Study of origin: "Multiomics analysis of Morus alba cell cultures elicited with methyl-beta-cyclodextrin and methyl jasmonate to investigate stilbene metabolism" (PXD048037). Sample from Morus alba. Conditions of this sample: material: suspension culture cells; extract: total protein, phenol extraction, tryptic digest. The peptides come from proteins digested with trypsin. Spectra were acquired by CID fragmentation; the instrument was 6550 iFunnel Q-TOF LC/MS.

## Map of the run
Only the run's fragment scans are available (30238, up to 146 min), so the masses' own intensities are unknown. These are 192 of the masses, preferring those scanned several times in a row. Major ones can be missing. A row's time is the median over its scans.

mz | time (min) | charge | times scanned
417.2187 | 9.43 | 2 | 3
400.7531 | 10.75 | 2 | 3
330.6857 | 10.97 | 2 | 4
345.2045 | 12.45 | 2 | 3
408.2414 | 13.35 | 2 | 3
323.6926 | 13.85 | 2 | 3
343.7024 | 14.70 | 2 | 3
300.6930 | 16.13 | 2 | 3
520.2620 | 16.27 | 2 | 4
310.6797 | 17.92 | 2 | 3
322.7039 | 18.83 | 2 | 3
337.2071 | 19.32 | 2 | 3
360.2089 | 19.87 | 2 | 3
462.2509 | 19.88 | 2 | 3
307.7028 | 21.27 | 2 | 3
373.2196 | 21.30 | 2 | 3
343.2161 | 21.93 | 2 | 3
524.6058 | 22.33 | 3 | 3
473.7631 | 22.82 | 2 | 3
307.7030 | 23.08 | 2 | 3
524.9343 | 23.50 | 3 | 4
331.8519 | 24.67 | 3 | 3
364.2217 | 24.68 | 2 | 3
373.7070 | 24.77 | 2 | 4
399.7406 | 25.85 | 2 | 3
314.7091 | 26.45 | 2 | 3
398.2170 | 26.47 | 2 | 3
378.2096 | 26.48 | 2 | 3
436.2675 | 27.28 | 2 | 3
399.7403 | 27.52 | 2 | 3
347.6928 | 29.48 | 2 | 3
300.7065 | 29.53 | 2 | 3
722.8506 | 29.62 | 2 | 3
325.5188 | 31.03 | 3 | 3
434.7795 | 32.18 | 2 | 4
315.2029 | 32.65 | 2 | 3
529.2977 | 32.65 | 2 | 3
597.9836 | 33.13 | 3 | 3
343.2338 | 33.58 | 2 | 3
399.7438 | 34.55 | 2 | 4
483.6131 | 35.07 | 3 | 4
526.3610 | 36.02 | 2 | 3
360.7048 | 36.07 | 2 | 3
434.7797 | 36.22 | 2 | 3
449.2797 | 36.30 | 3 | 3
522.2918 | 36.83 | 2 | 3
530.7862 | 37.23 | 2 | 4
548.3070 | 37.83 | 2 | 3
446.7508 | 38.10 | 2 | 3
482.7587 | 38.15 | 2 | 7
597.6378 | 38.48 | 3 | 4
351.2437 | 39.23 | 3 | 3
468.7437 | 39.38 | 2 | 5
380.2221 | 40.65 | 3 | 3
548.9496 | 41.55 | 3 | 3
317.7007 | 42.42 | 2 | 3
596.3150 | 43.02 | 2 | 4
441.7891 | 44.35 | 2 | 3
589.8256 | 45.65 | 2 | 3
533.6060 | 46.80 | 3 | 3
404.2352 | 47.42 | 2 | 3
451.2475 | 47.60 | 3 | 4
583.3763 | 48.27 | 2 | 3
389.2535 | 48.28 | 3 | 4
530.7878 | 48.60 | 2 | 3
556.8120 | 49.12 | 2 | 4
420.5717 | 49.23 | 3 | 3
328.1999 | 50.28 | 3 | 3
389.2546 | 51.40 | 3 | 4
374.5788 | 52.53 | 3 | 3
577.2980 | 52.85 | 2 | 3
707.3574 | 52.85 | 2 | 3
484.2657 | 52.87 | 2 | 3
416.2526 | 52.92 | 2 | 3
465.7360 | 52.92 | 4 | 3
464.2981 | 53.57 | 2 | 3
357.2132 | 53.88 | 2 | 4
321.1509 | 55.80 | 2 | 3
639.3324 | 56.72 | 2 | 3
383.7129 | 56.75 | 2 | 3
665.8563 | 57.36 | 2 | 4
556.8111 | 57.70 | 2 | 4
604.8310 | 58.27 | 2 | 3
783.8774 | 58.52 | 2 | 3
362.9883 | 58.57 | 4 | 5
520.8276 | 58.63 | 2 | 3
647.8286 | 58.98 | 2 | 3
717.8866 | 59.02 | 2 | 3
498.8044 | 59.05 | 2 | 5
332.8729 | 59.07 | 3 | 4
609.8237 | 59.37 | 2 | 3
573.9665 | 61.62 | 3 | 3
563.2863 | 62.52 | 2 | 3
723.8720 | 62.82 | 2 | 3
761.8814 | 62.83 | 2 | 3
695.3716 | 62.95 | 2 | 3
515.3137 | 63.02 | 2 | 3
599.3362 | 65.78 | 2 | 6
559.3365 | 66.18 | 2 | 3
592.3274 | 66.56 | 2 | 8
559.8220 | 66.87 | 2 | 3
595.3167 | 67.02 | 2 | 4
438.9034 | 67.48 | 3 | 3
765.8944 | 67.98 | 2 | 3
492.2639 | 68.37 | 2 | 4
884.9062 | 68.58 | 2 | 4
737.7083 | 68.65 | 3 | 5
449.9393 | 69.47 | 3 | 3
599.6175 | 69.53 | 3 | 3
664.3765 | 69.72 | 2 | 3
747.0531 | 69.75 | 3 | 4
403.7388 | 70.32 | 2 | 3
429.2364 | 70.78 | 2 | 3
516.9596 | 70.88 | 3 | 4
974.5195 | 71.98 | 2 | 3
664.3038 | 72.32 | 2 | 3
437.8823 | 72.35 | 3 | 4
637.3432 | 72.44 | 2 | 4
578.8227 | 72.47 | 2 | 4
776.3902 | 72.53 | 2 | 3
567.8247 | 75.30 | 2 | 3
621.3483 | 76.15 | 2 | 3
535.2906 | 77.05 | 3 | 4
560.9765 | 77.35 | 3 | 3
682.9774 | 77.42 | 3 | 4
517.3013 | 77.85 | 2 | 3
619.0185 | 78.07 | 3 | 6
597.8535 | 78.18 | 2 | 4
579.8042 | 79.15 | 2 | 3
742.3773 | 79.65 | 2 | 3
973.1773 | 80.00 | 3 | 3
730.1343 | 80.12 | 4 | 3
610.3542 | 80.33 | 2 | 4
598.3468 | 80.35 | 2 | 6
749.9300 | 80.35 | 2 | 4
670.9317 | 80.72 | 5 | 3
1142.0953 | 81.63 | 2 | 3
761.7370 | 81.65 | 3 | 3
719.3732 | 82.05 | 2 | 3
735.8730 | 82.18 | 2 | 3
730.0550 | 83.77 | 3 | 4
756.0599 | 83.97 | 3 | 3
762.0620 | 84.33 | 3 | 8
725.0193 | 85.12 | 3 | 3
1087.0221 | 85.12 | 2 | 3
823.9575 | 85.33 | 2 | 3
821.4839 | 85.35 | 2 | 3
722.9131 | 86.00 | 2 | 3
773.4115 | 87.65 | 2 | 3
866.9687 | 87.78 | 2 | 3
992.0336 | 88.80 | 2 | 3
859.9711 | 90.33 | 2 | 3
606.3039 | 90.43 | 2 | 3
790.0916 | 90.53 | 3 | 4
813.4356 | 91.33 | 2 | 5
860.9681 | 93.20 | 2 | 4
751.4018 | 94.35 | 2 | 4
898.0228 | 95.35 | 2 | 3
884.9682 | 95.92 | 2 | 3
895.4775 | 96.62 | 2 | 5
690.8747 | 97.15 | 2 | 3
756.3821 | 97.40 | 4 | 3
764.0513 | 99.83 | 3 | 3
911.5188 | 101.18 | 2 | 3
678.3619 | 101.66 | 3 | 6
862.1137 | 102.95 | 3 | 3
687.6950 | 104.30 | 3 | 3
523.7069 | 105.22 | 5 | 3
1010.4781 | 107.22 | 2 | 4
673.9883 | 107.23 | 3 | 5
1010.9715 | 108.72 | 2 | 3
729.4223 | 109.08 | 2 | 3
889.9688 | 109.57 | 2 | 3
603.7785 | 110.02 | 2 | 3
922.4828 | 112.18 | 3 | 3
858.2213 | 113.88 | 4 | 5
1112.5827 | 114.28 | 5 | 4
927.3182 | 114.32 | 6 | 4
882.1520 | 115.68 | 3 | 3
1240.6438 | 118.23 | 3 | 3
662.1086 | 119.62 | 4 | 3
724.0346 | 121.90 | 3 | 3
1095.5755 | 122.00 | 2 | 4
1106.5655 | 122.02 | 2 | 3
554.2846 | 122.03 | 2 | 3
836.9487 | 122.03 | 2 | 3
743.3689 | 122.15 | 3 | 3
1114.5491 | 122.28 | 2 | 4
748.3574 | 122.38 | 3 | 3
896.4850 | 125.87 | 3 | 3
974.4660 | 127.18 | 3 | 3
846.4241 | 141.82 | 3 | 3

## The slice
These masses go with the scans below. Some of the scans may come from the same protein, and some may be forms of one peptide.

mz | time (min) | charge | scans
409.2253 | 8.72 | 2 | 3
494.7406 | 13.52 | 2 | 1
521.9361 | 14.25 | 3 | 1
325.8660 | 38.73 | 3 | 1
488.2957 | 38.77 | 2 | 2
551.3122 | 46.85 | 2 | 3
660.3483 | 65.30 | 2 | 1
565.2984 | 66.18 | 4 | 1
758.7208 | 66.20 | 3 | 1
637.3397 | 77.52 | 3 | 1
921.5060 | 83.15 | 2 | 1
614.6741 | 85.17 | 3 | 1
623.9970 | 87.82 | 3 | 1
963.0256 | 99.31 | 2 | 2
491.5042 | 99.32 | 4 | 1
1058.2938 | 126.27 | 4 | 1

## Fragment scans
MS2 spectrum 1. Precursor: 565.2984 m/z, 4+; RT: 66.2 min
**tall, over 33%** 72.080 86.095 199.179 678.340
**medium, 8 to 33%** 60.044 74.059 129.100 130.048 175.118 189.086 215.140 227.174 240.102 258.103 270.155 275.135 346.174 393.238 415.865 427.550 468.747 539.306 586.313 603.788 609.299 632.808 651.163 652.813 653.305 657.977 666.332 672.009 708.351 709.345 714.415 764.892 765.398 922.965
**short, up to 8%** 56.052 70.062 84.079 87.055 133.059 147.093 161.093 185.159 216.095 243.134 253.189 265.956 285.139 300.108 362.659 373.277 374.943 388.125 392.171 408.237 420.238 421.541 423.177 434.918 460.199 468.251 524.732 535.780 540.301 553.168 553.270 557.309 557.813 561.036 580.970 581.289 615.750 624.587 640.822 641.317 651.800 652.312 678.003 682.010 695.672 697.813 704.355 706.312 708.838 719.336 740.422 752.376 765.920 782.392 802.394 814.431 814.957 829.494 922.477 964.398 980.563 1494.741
Proposed peptide: LISTSEVILPNSENTVGGHLR + a sodium ion in place of a proton (+21.982 Da) (site open) (40%); or something else (60%)
Peak assignments: 175.118 (y1), 539.306 (y5), 270.155 (y5^2), 640.822 (y12^2), 427.550 (y12^3), 586.313 (y16^3), 922.477 (y17^2), 678.003 (y19^3), 227.174 (b2), 653.305 (b6), 752.376 (b7), 408.237 (y3-17), 199.179 (a2), 561.036 (prec-17^4), 60.044 (immonium S), 72.080 (immonium V), 74.059 (immonium T), 86.095 (immonium L/I), 87.055 (immonium N)

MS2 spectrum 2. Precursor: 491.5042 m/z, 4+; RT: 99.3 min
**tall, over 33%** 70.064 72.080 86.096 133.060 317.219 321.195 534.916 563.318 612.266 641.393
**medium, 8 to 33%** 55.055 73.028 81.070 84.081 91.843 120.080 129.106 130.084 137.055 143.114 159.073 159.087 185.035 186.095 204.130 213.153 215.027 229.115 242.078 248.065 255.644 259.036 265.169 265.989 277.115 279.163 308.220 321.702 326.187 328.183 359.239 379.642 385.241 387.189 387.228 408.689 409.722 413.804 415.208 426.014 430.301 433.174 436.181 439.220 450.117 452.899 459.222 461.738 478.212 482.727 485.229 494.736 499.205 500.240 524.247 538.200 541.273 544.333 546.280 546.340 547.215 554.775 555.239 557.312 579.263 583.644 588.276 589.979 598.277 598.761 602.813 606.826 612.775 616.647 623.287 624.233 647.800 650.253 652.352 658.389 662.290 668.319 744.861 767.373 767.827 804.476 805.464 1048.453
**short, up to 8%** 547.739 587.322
Proposed peptide: DC(cam)GLTIVLSPEVPNLIGK and a calcium ion in place of two protons (+37.947 Da), position not fixed by the fragments (40%); or something else (60%)
Peak assignments: 204.130 (y2), 317.219 (y3), 430.301 (y4), 641.393 (y6), 546.280 (y10^2), 602.813 (y11^2), 652.352 (y12^2), 547.215 (b5), 130.084 (y1-17), 385.241 (GLTI internal), 70.064 (immonium P), 72.080 (immonium V), 84.081 (immonium K-17), 86.096 (immonium L/I)

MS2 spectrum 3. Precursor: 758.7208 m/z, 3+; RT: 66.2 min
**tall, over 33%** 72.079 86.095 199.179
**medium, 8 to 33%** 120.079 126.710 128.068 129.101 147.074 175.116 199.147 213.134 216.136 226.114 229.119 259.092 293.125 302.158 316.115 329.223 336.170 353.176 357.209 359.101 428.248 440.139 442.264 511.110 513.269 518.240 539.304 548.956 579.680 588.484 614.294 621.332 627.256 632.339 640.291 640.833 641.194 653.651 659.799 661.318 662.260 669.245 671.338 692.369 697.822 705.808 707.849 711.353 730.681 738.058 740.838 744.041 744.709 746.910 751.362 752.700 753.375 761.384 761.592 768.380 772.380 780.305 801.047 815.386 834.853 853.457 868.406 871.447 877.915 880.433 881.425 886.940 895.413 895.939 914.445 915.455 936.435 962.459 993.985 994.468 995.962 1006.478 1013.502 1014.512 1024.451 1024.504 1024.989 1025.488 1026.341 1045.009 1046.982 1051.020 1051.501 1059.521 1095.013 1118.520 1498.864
Proposed peptide: LISTSEVILPNSENTVGGHLR plus a calcium ion in place of two protons (+37.947 Da), site not determined (25%); or something else (75%)
Peak assignments: 175.116 (y1), 213.134 (y3^2), 539.304 (y5), 853.457 (y8), 640.833 (y12^2), 886.940 (y16^2), 1024.504 (y19^2), 881.425 (b8), 993.985 (b19^2), 877.915 (y16-18^2), 199.179 (a2), 752.700 (prec-18^3), 72.079 (immonium V), 86.095 (immonium L/I)

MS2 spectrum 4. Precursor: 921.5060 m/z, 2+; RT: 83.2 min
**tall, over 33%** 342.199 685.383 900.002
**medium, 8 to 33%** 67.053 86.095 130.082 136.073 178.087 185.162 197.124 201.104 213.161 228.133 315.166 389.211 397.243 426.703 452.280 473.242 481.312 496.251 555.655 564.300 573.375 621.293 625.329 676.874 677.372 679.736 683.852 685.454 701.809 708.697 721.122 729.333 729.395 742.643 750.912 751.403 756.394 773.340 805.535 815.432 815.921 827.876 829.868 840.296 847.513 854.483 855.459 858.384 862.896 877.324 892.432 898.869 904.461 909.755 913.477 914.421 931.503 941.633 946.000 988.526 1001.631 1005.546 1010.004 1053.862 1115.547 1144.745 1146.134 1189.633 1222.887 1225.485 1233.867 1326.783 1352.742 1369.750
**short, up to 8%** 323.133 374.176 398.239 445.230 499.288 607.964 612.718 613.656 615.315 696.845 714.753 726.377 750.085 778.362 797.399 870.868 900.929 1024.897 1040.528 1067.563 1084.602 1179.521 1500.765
Proposed peptide: IVEMPK(carb)LGESAAIEALK (40%); or LVEMPK(carb)LGESAAIEAIK (40%); or something else (20%)
Peak assignments for the leading candidate: 931.503 (y9), 988.526 (y10), 1369.750 (y13), 685.383 (y13^2), 750.912 (y14^2), 815.432 (y15^2), 213.161 (b2), 342.199 (b3), 473.242 (b4), 854.483 (b7), 1040.528 (b9), 564.300 (b10^2), 756.394 (b14^2), 1084.602 (y11-17), 1352.742 (y13-17), 676.874 (y13-17^2), 185.162 (a2), 86.095 (immonium L/I), 677.372 (y13-17^2+i)

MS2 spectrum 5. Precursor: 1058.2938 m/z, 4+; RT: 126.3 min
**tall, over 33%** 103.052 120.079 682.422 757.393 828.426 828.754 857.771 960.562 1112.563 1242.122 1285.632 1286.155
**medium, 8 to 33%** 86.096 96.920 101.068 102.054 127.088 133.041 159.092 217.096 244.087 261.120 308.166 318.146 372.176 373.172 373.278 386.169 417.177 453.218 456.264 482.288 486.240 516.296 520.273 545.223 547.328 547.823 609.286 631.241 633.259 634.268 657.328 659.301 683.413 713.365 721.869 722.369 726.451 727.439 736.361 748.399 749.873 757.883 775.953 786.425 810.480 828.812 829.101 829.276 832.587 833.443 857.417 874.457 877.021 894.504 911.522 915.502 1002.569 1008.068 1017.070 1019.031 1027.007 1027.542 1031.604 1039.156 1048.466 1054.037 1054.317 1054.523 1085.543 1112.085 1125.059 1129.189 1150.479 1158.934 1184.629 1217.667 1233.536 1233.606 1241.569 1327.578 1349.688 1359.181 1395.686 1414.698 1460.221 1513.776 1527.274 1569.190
Proposed peptide: (carb)-LIGKNIQTC(cam)LEEAFSPYGISDWNSVFWAPHPGGAAIIK (20%); or LIGK(carb)NIQTC(cam)LEEAFSPYGISDWNSVFWAPHPGGAAIIK (15%); or something else (65%)
Peak assignments for the leading candidate: 373.278 (y3), 726.451 (y8), 960.562 (y10), 1031.604 (y11), 516.296 (y11^2), 1217.667 (y12), 1027.007 (y19^2), 1112.085 (y21^2), 1242.122 (y23^2), 828.426 (y23^3), 1285.632 (y24^2), 857.417 (y24^3), 1359.181 (y25^2), 682.422 (b6), 810.480 (b7), 911.522 (b8), 456.264 (b8^2), 1184.629 (b10), 721.869 (b12^2), 1513.776 (b13), 757.393 (b13^2), 1233.606 (y23-17^2), 894.504 (b8-17), 1054.523 (b9-17), 713.365 (b12-17^2), 1054.037 (prec-17^4), 318.146 (PYG internal), 372.176 (LEE internal), 373.172 (GISD internal), 86.096 (immonium L/I), 102.054 (immonium E), 120.079 (immonium F), 159.092 (immonium W), 722.369 (b12^2+i), 828.754 (y23^3+i)

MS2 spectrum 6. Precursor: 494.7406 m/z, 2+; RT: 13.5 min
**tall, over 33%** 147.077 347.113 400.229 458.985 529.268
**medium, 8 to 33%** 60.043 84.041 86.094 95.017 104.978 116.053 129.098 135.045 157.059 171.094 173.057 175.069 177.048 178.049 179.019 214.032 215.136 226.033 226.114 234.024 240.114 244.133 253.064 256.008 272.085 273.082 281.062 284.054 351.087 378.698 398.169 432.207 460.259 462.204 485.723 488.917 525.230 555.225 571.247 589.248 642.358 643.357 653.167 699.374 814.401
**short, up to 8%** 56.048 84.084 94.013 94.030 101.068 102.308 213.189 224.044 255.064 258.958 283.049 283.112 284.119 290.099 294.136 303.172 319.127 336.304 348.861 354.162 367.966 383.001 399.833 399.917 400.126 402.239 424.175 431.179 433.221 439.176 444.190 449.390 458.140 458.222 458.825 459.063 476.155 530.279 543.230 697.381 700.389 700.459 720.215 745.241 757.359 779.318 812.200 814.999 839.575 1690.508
Proposed peptide: SSDGLEPQR (99%)
Peak assignments: 303.172 (y2), 400.229 (y3), 529.268 (y4), 642.358 (y5), 699.374 (y6), 814.401 (y7), 175.069 (b2), 290.099 (b3), 347.113 (b4), 589.248 (b6), 157.059 (b2-18), 272.085 (b3-18), 571.247 (b6-18), 60.043 (a1), 147.077 (a2), 485.723 (prec-18^2), 86.094 (immonium L/I)

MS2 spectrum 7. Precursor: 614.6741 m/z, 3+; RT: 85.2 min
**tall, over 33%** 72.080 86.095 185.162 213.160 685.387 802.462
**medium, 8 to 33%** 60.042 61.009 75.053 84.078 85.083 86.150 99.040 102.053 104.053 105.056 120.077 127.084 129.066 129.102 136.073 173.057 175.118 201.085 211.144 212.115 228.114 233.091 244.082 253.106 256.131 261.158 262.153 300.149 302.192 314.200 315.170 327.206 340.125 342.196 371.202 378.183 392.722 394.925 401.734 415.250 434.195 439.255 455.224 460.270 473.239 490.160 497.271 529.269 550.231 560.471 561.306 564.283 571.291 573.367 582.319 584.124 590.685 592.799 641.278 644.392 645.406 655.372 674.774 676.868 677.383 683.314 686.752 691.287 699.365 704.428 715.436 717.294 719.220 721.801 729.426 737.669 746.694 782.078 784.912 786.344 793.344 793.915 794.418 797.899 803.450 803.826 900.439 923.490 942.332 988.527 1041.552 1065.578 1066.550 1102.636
Proposed peptide: IVEMPK(carb)LGESAAIEALK (45%); or LVEMPK(carb)LGESAAIEAIK (45%)
Peak assignments for the leading candidate: 460.270 (y4), 573.367 (y5), 644.392 (y6), 715.436 (y7), 802.462 (y8), 401.734 (y8^2), 988.527 (y10), 685.387 (y13^2), 213.160 (b2), 342.196 (b3), 473.239 (b4), 371.202 (b6^2), 564.283 (b10^2), 129.102 (y1-18), 392.722 (y8-18^2), 676.868 (y13-17^2), 455.224 (b4-18), 185.162 (a2), 314.200 (a3), 72.080 (immonium V), 86.095 (immonium L/I), 102.053 (immonium E), 104.053 (immonium M)

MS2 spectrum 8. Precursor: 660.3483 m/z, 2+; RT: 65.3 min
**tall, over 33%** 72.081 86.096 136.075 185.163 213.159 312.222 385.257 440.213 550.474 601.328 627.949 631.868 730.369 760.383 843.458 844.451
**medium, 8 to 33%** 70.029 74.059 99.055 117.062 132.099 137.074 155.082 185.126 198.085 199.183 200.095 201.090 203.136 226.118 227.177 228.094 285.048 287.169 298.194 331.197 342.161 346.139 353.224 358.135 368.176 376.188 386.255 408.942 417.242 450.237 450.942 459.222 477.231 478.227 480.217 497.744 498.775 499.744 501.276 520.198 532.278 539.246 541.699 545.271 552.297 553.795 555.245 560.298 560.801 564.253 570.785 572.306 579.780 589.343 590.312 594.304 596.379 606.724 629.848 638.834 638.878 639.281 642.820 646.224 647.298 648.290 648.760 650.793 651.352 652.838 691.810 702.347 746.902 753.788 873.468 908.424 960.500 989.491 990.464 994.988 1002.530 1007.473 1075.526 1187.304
Proposed peptide: EAYLIETDPLR (99%)
Peak assignments: 385.257 (y3), 601.328 (y5), 730.369 (y6), 843.458 (y7), 560.298 (y9^2), 201.090 (b2), 477.231 (b4), 590.312 (b5), 346.139 (b3-18), 459.222 (b4-18), 572.306 (b5-18), 651.352 (prec-18^2), 74.059 (immonium T), 86.096 (immonium L/I), 136.075 (immonium Y), 560.801 (y9^2+i)

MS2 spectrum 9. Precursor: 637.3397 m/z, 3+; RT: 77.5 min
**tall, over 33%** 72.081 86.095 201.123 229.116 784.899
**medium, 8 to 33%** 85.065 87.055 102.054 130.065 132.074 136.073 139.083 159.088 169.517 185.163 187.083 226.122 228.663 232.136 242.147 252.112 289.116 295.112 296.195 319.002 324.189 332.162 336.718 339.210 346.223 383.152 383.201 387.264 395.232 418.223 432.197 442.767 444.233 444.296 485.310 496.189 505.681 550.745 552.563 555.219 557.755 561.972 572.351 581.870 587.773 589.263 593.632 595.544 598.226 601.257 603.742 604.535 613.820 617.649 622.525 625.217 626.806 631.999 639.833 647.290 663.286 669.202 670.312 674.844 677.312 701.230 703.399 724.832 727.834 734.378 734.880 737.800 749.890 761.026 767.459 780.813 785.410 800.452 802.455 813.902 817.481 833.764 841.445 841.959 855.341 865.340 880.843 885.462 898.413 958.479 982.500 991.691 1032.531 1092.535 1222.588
Proposed peptide: EVLAGGHLGFEEVQGVLR (90%)
Peak assignments: 387.264 (y3), 444.296 (y4), 572.351 (y5), 800.452 (y7), 784.899 (y15^2), 841.445 (y16^2), 229.116 (b2), 324.189 (b3-18), 395.232 (b4-18), 1092.535 (b11-18), 102.054 (a1), 201.123 (a2), 242.147 (LAG internal), 72.081 (immonium V), 86.095 (immonium L/I)

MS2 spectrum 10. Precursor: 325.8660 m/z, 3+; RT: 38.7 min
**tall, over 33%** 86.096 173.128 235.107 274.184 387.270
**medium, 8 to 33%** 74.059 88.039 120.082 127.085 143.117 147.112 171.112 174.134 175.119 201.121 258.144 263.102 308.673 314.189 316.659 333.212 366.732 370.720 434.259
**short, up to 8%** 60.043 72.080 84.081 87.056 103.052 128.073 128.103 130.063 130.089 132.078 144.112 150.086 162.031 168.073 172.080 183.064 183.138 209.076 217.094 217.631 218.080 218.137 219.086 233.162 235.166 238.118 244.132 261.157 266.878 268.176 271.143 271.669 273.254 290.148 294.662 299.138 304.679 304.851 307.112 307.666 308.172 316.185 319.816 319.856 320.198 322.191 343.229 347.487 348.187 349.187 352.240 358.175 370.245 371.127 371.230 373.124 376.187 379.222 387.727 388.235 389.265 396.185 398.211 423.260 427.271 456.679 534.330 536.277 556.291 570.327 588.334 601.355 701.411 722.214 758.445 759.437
Proposed peptide: SLGLK(carb)TSVK (90%)
Peak assignments: 147.112 (y1), 74.059 (y1^2), 333.212 (y3), 434.259 (y4), 217.631 (y4^2), 388.235 (y7^2), 201.121 (b2), 258.144 (b3), 371.230 (b4), 271.669 (b5^2), 322.191 (b6^2), 316.185 (y3-17), 588.334 (y5-17), 701.411 (y6-17), 758.445 (y7-17), 60.043 (a1), 173.128 (a2), 319.856 (prec-18^3), 72.080 (immonium V), 84.081 (immonium K-17), 86.096 (immonium L/I)

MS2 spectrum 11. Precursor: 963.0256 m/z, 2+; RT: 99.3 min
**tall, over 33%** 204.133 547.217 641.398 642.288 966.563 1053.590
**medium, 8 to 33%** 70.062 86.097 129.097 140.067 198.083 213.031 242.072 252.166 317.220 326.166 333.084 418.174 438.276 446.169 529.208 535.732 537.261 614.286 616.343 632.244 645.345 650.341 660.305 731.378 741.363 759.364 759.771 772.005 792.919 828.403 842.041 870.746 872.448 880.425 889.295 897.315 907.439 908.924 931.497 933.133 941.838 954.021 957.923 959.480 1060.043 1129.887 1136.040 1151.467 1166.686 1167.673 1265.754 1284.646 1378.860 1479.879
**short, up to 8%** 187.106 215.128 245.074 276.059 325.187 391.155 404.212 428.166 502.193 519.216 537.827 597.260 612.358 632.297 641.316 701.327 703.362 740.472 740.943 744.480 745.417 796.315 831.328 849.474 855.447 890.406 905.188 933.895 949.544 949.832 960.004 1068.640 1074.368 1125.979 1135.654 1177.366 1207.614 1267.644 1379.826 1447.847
Proposed peptide: DC(cam)GLTIVLSPEVPNLIGK (99%)
Peak assignments: 204.133 (y2), 317.220 (y3), 641.398 (y6), 740.472 (y7), 966.563 (y9), 1053.590 (y10), 1166.686 (y11), 1265.754 (y12), 1479.879 (y14), 333.084 (b3), 446.169 (b4), 547.217 (b5), 660.305 (b6), 759.364 (b7), 872.448 (b8), 959.480 (b9), 1284.646 (b12), 187.106 (y2-17), 949.544 (y9-17), 428.166 (b4-18), 529.208 (b5-18), 642.288 (b6-18), 741.363 (b7-18), 418.174 (a4), 731.378 (a7), 931.497 (a9), 954.021 (prec-18^2), 325.187 (PNL internal), 70.062 (immonium P), 86.097 (immonium L/I)

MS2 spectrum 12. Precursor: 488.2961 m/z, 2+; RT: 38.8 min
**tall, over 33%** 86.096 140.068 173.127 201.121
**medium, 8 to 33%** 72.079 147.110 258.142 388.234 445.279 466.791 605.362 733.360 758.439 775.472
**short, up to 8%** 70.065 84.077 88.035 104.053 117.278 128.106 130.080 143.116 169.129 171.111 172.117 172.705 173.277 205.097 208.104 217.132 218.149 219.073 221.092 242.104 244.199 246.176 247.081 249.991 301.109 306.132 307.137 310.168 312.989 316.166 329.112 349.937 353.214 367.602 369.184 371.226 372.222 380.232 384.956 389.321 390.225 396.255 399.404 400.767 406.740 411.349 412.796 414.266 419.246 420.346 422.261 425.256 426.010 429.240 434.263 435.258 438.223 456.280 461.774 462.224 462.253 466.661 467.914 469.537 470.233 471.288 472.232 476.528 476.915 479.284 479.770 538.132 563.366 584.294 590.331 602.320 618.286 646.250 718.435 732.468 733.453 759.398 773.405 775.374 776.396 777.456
The same neutral mass as scan 10, at another charge and at about the same time. Recurring here: that scan's b2, b3, b4, y1, y4 and y7^2.
Proposed peptide: SLGLK(carb)TSVK (90%)
Peak assignments: 147.110 (y1), 246.176 (y2), 434.263 (y4), 605.362 (y5), 718.435 (y6), 775.472 (y7), 388.234 (y7^2), 201.121 (b2), 258.142 (b3), 371.226 (b4), 758.439 (y7-17), 353.214 (b4-18), 173.127 (a2), 479.284 (prec-18^2), 479.770 (prec-17^2), 143.116 (LG-28 internal), 171.111 (LG internal), 72.079 (immonium V), 86.096 (immonium L/I)

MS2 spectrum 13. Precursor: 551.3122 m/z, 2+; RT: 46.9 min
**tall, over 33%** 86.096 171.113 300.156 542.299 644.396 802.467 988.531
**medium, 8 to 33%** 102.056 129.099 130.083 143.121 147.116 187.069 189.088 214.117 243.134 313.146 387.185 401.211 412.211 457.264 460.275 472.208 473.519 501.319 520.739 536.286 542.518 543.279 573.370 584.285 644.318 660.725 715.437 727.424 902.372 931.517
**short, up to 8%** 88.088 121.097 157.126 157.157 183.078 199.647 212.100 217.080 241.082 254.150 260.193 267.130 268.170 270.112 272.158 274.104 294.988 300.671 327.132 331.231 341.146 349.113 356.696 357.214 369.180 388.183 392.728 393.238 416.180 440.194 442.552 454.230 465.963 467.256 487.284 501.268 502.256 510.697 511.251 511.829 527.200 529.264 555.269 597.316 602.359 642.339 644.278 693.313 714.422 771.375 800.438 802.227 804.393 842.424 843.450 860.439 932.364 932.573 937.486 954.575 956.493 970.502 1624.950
Proposed peptide: LGESAAIEALK (50%); or LGESAAIEAIK (50%)
Peak assignments for the leading candidate: 260.193 (y2), 331.231 (y3), 460.275 (y4), 573.370 (y5), 644.396 (y6), 715.437 (y7), 802.467 (y8), 931.517 (y9), 988.531 (y10), 171.113 (b2), 300.156 (b3), 387.185 (b4), 529.264 (b6), 642.339 (b7), 771.375 (b8), 842.424 (b9), 392.728 (y8-18^2), 970.502 (y10-18), 369.180 (b4-18), 511.251 (b6-18), 937.486 (b10-18), 272.158 (a3), 501.268 (a6), 542.299 (prec-18^2), 189.088 (ES-28 internal), 217.080 (ES internal), 243.134 (IE internal), 274.104 (GES internal), 86.096 (immonium L/I), 102.056 (immonium E)

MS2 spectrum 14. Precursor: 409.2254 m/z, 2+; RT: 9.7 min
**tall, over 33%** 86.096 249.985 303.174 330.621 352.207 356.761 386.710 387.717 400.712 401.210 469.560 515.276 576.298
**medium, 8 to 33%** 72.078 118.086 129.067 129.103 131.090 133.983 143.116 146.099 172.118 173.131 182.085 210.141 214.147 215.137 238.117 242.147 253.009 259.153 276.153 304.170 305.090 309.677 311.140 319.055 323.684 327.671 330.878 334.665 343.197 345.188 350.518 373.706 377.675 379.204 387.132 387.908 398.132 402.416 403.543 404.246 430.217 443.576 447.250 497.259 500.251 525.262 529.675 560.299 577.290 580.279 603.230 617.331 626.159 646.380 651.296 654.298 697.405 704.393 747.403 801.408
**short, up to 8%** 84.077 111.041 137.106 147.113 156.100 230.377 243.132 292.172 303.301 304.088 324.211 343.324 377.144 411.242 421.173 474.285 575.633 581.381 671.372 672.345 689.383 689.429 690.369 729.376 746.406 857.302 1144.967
Proposed peptide: AGLEK(carb)EK (70%); or something else (30%)
Peak assignments: 147.113 (y1), 276.153 (y2), 447.250 (y3), 576.298 (y4), 689.383 (y5), 746.406 (y6), 373.706 (y6^2), 129.067 (b2), 242.147 (b3), 129.103 (y1-18), 671.372 (y5-18), 672.345 (y5-17), 729.376 (y6-17), 525.262 (b5-17), 654.298 (b6-17), 400.712 (prec-17^2), 86.096 (immonium L/I)

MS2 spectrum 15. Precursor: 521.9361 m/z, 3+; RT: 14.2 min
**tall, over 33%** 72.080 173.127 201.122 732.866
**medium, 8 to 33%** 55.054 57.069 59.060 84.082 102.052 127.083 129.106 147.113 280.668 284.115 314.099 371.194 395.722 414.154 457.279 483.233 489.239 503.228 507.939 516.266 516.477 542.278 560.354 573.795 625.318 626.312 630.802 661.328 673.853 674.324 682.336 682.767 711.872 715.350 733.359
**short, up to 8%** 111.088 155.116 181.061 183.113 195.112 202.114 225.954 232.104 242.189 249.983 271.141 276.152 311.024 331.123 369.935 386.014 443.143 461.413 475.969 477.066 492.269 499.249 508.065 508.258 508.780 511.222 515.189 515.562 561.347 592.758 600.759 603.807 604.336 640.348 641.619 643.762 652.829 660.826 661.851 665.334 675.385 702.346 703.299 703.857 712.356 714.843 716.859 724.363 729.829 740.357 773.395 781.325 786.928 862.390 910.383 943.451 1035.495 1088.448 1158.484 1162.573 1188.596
Proposed peptide: VTNSEDKTELK(carb)EK (65%); or VTNSEDK(carb)TELKEK (10%); or VTNSEDKTELKEK(carb) (5%); or something else (20%)
Peak assignments for the leading candidate: 147.113 (y1), 276.152 (y2), 395.722 (y6^2), 1162.573 (y9), 625.318 (y10^2), 682.336 (y11^2), 732.866 (y12^2), 201.122 (b2), 773.395 (y6-17), 724.363 (y12-17^2), 183.113 (b2-18), 173.127 (a2), 516.266 (prec-17^3), 331.123 (NSE internal), 72.080 (immonium V), 84.082 (immonium K-17)

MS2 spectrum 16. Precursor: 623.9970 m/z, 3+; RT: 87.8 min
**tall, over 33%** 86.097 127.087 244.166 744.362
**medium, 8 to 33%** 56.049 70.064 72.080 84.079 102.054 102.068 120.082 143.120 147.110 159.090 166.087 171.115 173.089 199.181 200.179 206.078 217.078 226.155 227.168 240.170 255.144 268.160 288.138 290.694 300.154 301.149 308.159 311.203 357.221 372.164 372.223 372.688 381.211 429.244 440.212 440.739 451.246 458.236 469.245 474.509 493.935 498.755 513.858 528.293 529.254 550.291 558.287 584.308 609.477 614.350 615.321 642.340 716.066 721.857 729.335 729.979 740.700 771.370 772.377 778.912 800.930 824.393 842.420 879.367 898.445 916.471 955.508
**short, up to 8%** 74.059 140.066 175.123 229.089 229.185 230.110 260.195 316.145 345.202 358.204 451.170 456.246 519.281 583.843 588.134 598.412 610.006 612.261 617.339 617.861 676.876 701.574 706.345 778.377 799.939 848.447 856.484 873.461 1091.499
Proposed peptide: LGESAAIEALK(carb)EWGQPK (45%); or LGESAAIEAIK(carb)EWGQPK (45%)
Peak assignments for the leading candidate: 147.110 (y1), 74.059 (y1^2), 244.166 (y2), 372.223 (y3), 429.244 (y4), 615.321 (y5), 308.159 (y5^2), 744.362 (y6), 372.688 (y6^2), 458.236 (y7^2), 550.291 (y9^2), 171.115 (b2), 300.154 (b3), 529.254 (b6), 642.340 (b7), 771.370 (b8), 842.420 (b9), 955.508 (b10), 226.155 (y2-18), 898.445 (y7-17), 440.212 (b5-18), 143.120 (a2), 614.350 (a7), 230.110 (SAA internal), 372.164 (WGQ internal), 70.064 (immonium P), 86.097 (immonium L/I), 102.054 (immonium E), 159.090 (immonium W)

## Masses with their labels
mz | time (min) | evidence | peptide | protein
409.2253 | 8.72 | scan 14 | AGLEK(carb)EK (uncertain) | a variant or close relative of CHS3, if the peptide is right
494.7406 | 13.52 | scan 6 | SSDGLEPQR | RNA-binding protein 8A (W9RID6)
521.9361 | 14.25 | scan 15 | VTNSEDKTELK(carb)EK (uncertain) | a variant or close relative of CHS3, if the peptide is right
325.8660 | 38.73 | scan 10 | SLGLK(carb)TSVK | CHS3
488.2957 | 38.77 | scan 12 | SLGLK(carb)TSVK | CHS3
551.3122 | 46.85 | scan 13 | LGESAAIEALK (I or L uncertain) | CHS3
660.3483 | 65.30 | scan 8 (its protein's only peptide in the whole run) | EAYLIETDPLR | DCD domain-containing protein (W9RSQ4) (rests on one peptide)
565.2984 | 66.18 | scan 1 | LISTSEVILPNSENTVGGHLR and a sodium ion in place of a proton (+21.982 Da), position not fixed by the fragments (only a guess) | a variant or close relative of CHS3, if the peptide is right
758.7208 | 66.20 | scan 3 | LISTSEVILPNSENTVGGHLR with a calcium ion in place of two protons (+37.947 Da) (unlocalised) (only a guess) | a variant or close relative of CHS3, if the peptide is right
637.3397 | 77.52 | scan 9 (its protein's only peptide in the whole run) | EVLAGGHLGFEEVQGVLR | Anthranilate phosphoribosyltransferase (W9RCP9) (rests on one peptide)
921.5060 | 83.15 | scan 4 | IVEMPK(carb)LGESAAIEALK (only a guess) | CHS3, if the peptide is right
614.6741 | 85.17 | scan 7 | IVEMPK(carb)LGESAAIEALK (I or L uncertain) | CHS3
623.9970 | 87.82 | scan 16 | LGESAAIEALK(carb)EWGQPK (I or L uncertain) | CHS3
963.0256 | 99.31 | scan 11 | DC(cam)GLTIVLSPEVPNLIGK | CHS3
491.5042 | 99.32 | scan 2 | DC(cam)GLTIVLSPEVPNLIGK, carrying a calcium ion in place of two protons (+37.947 Da) at an undetermined site (only a guess) | CHS3, if the peptide is right
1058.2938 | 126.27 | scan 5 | (carb)-LIGKNIQTC(cam)LEEAFSPYGISDWNSVFWAPHPGGAAIIK (only a guess) | a variant or close relative of CHS3, if the peptide is right

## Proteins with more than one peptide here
- Scans 7, 10, 11, 12, 13 and 16: 5 peptides of Chalcone synthase 3 (CHS3, A0A0M3STX2, Morus alba). These scans cover residues 105-127, 153-161 and 268-285 of its 399 residues. Scans 1, 2, 3, 4, 5, 14 and 15 may belong here too.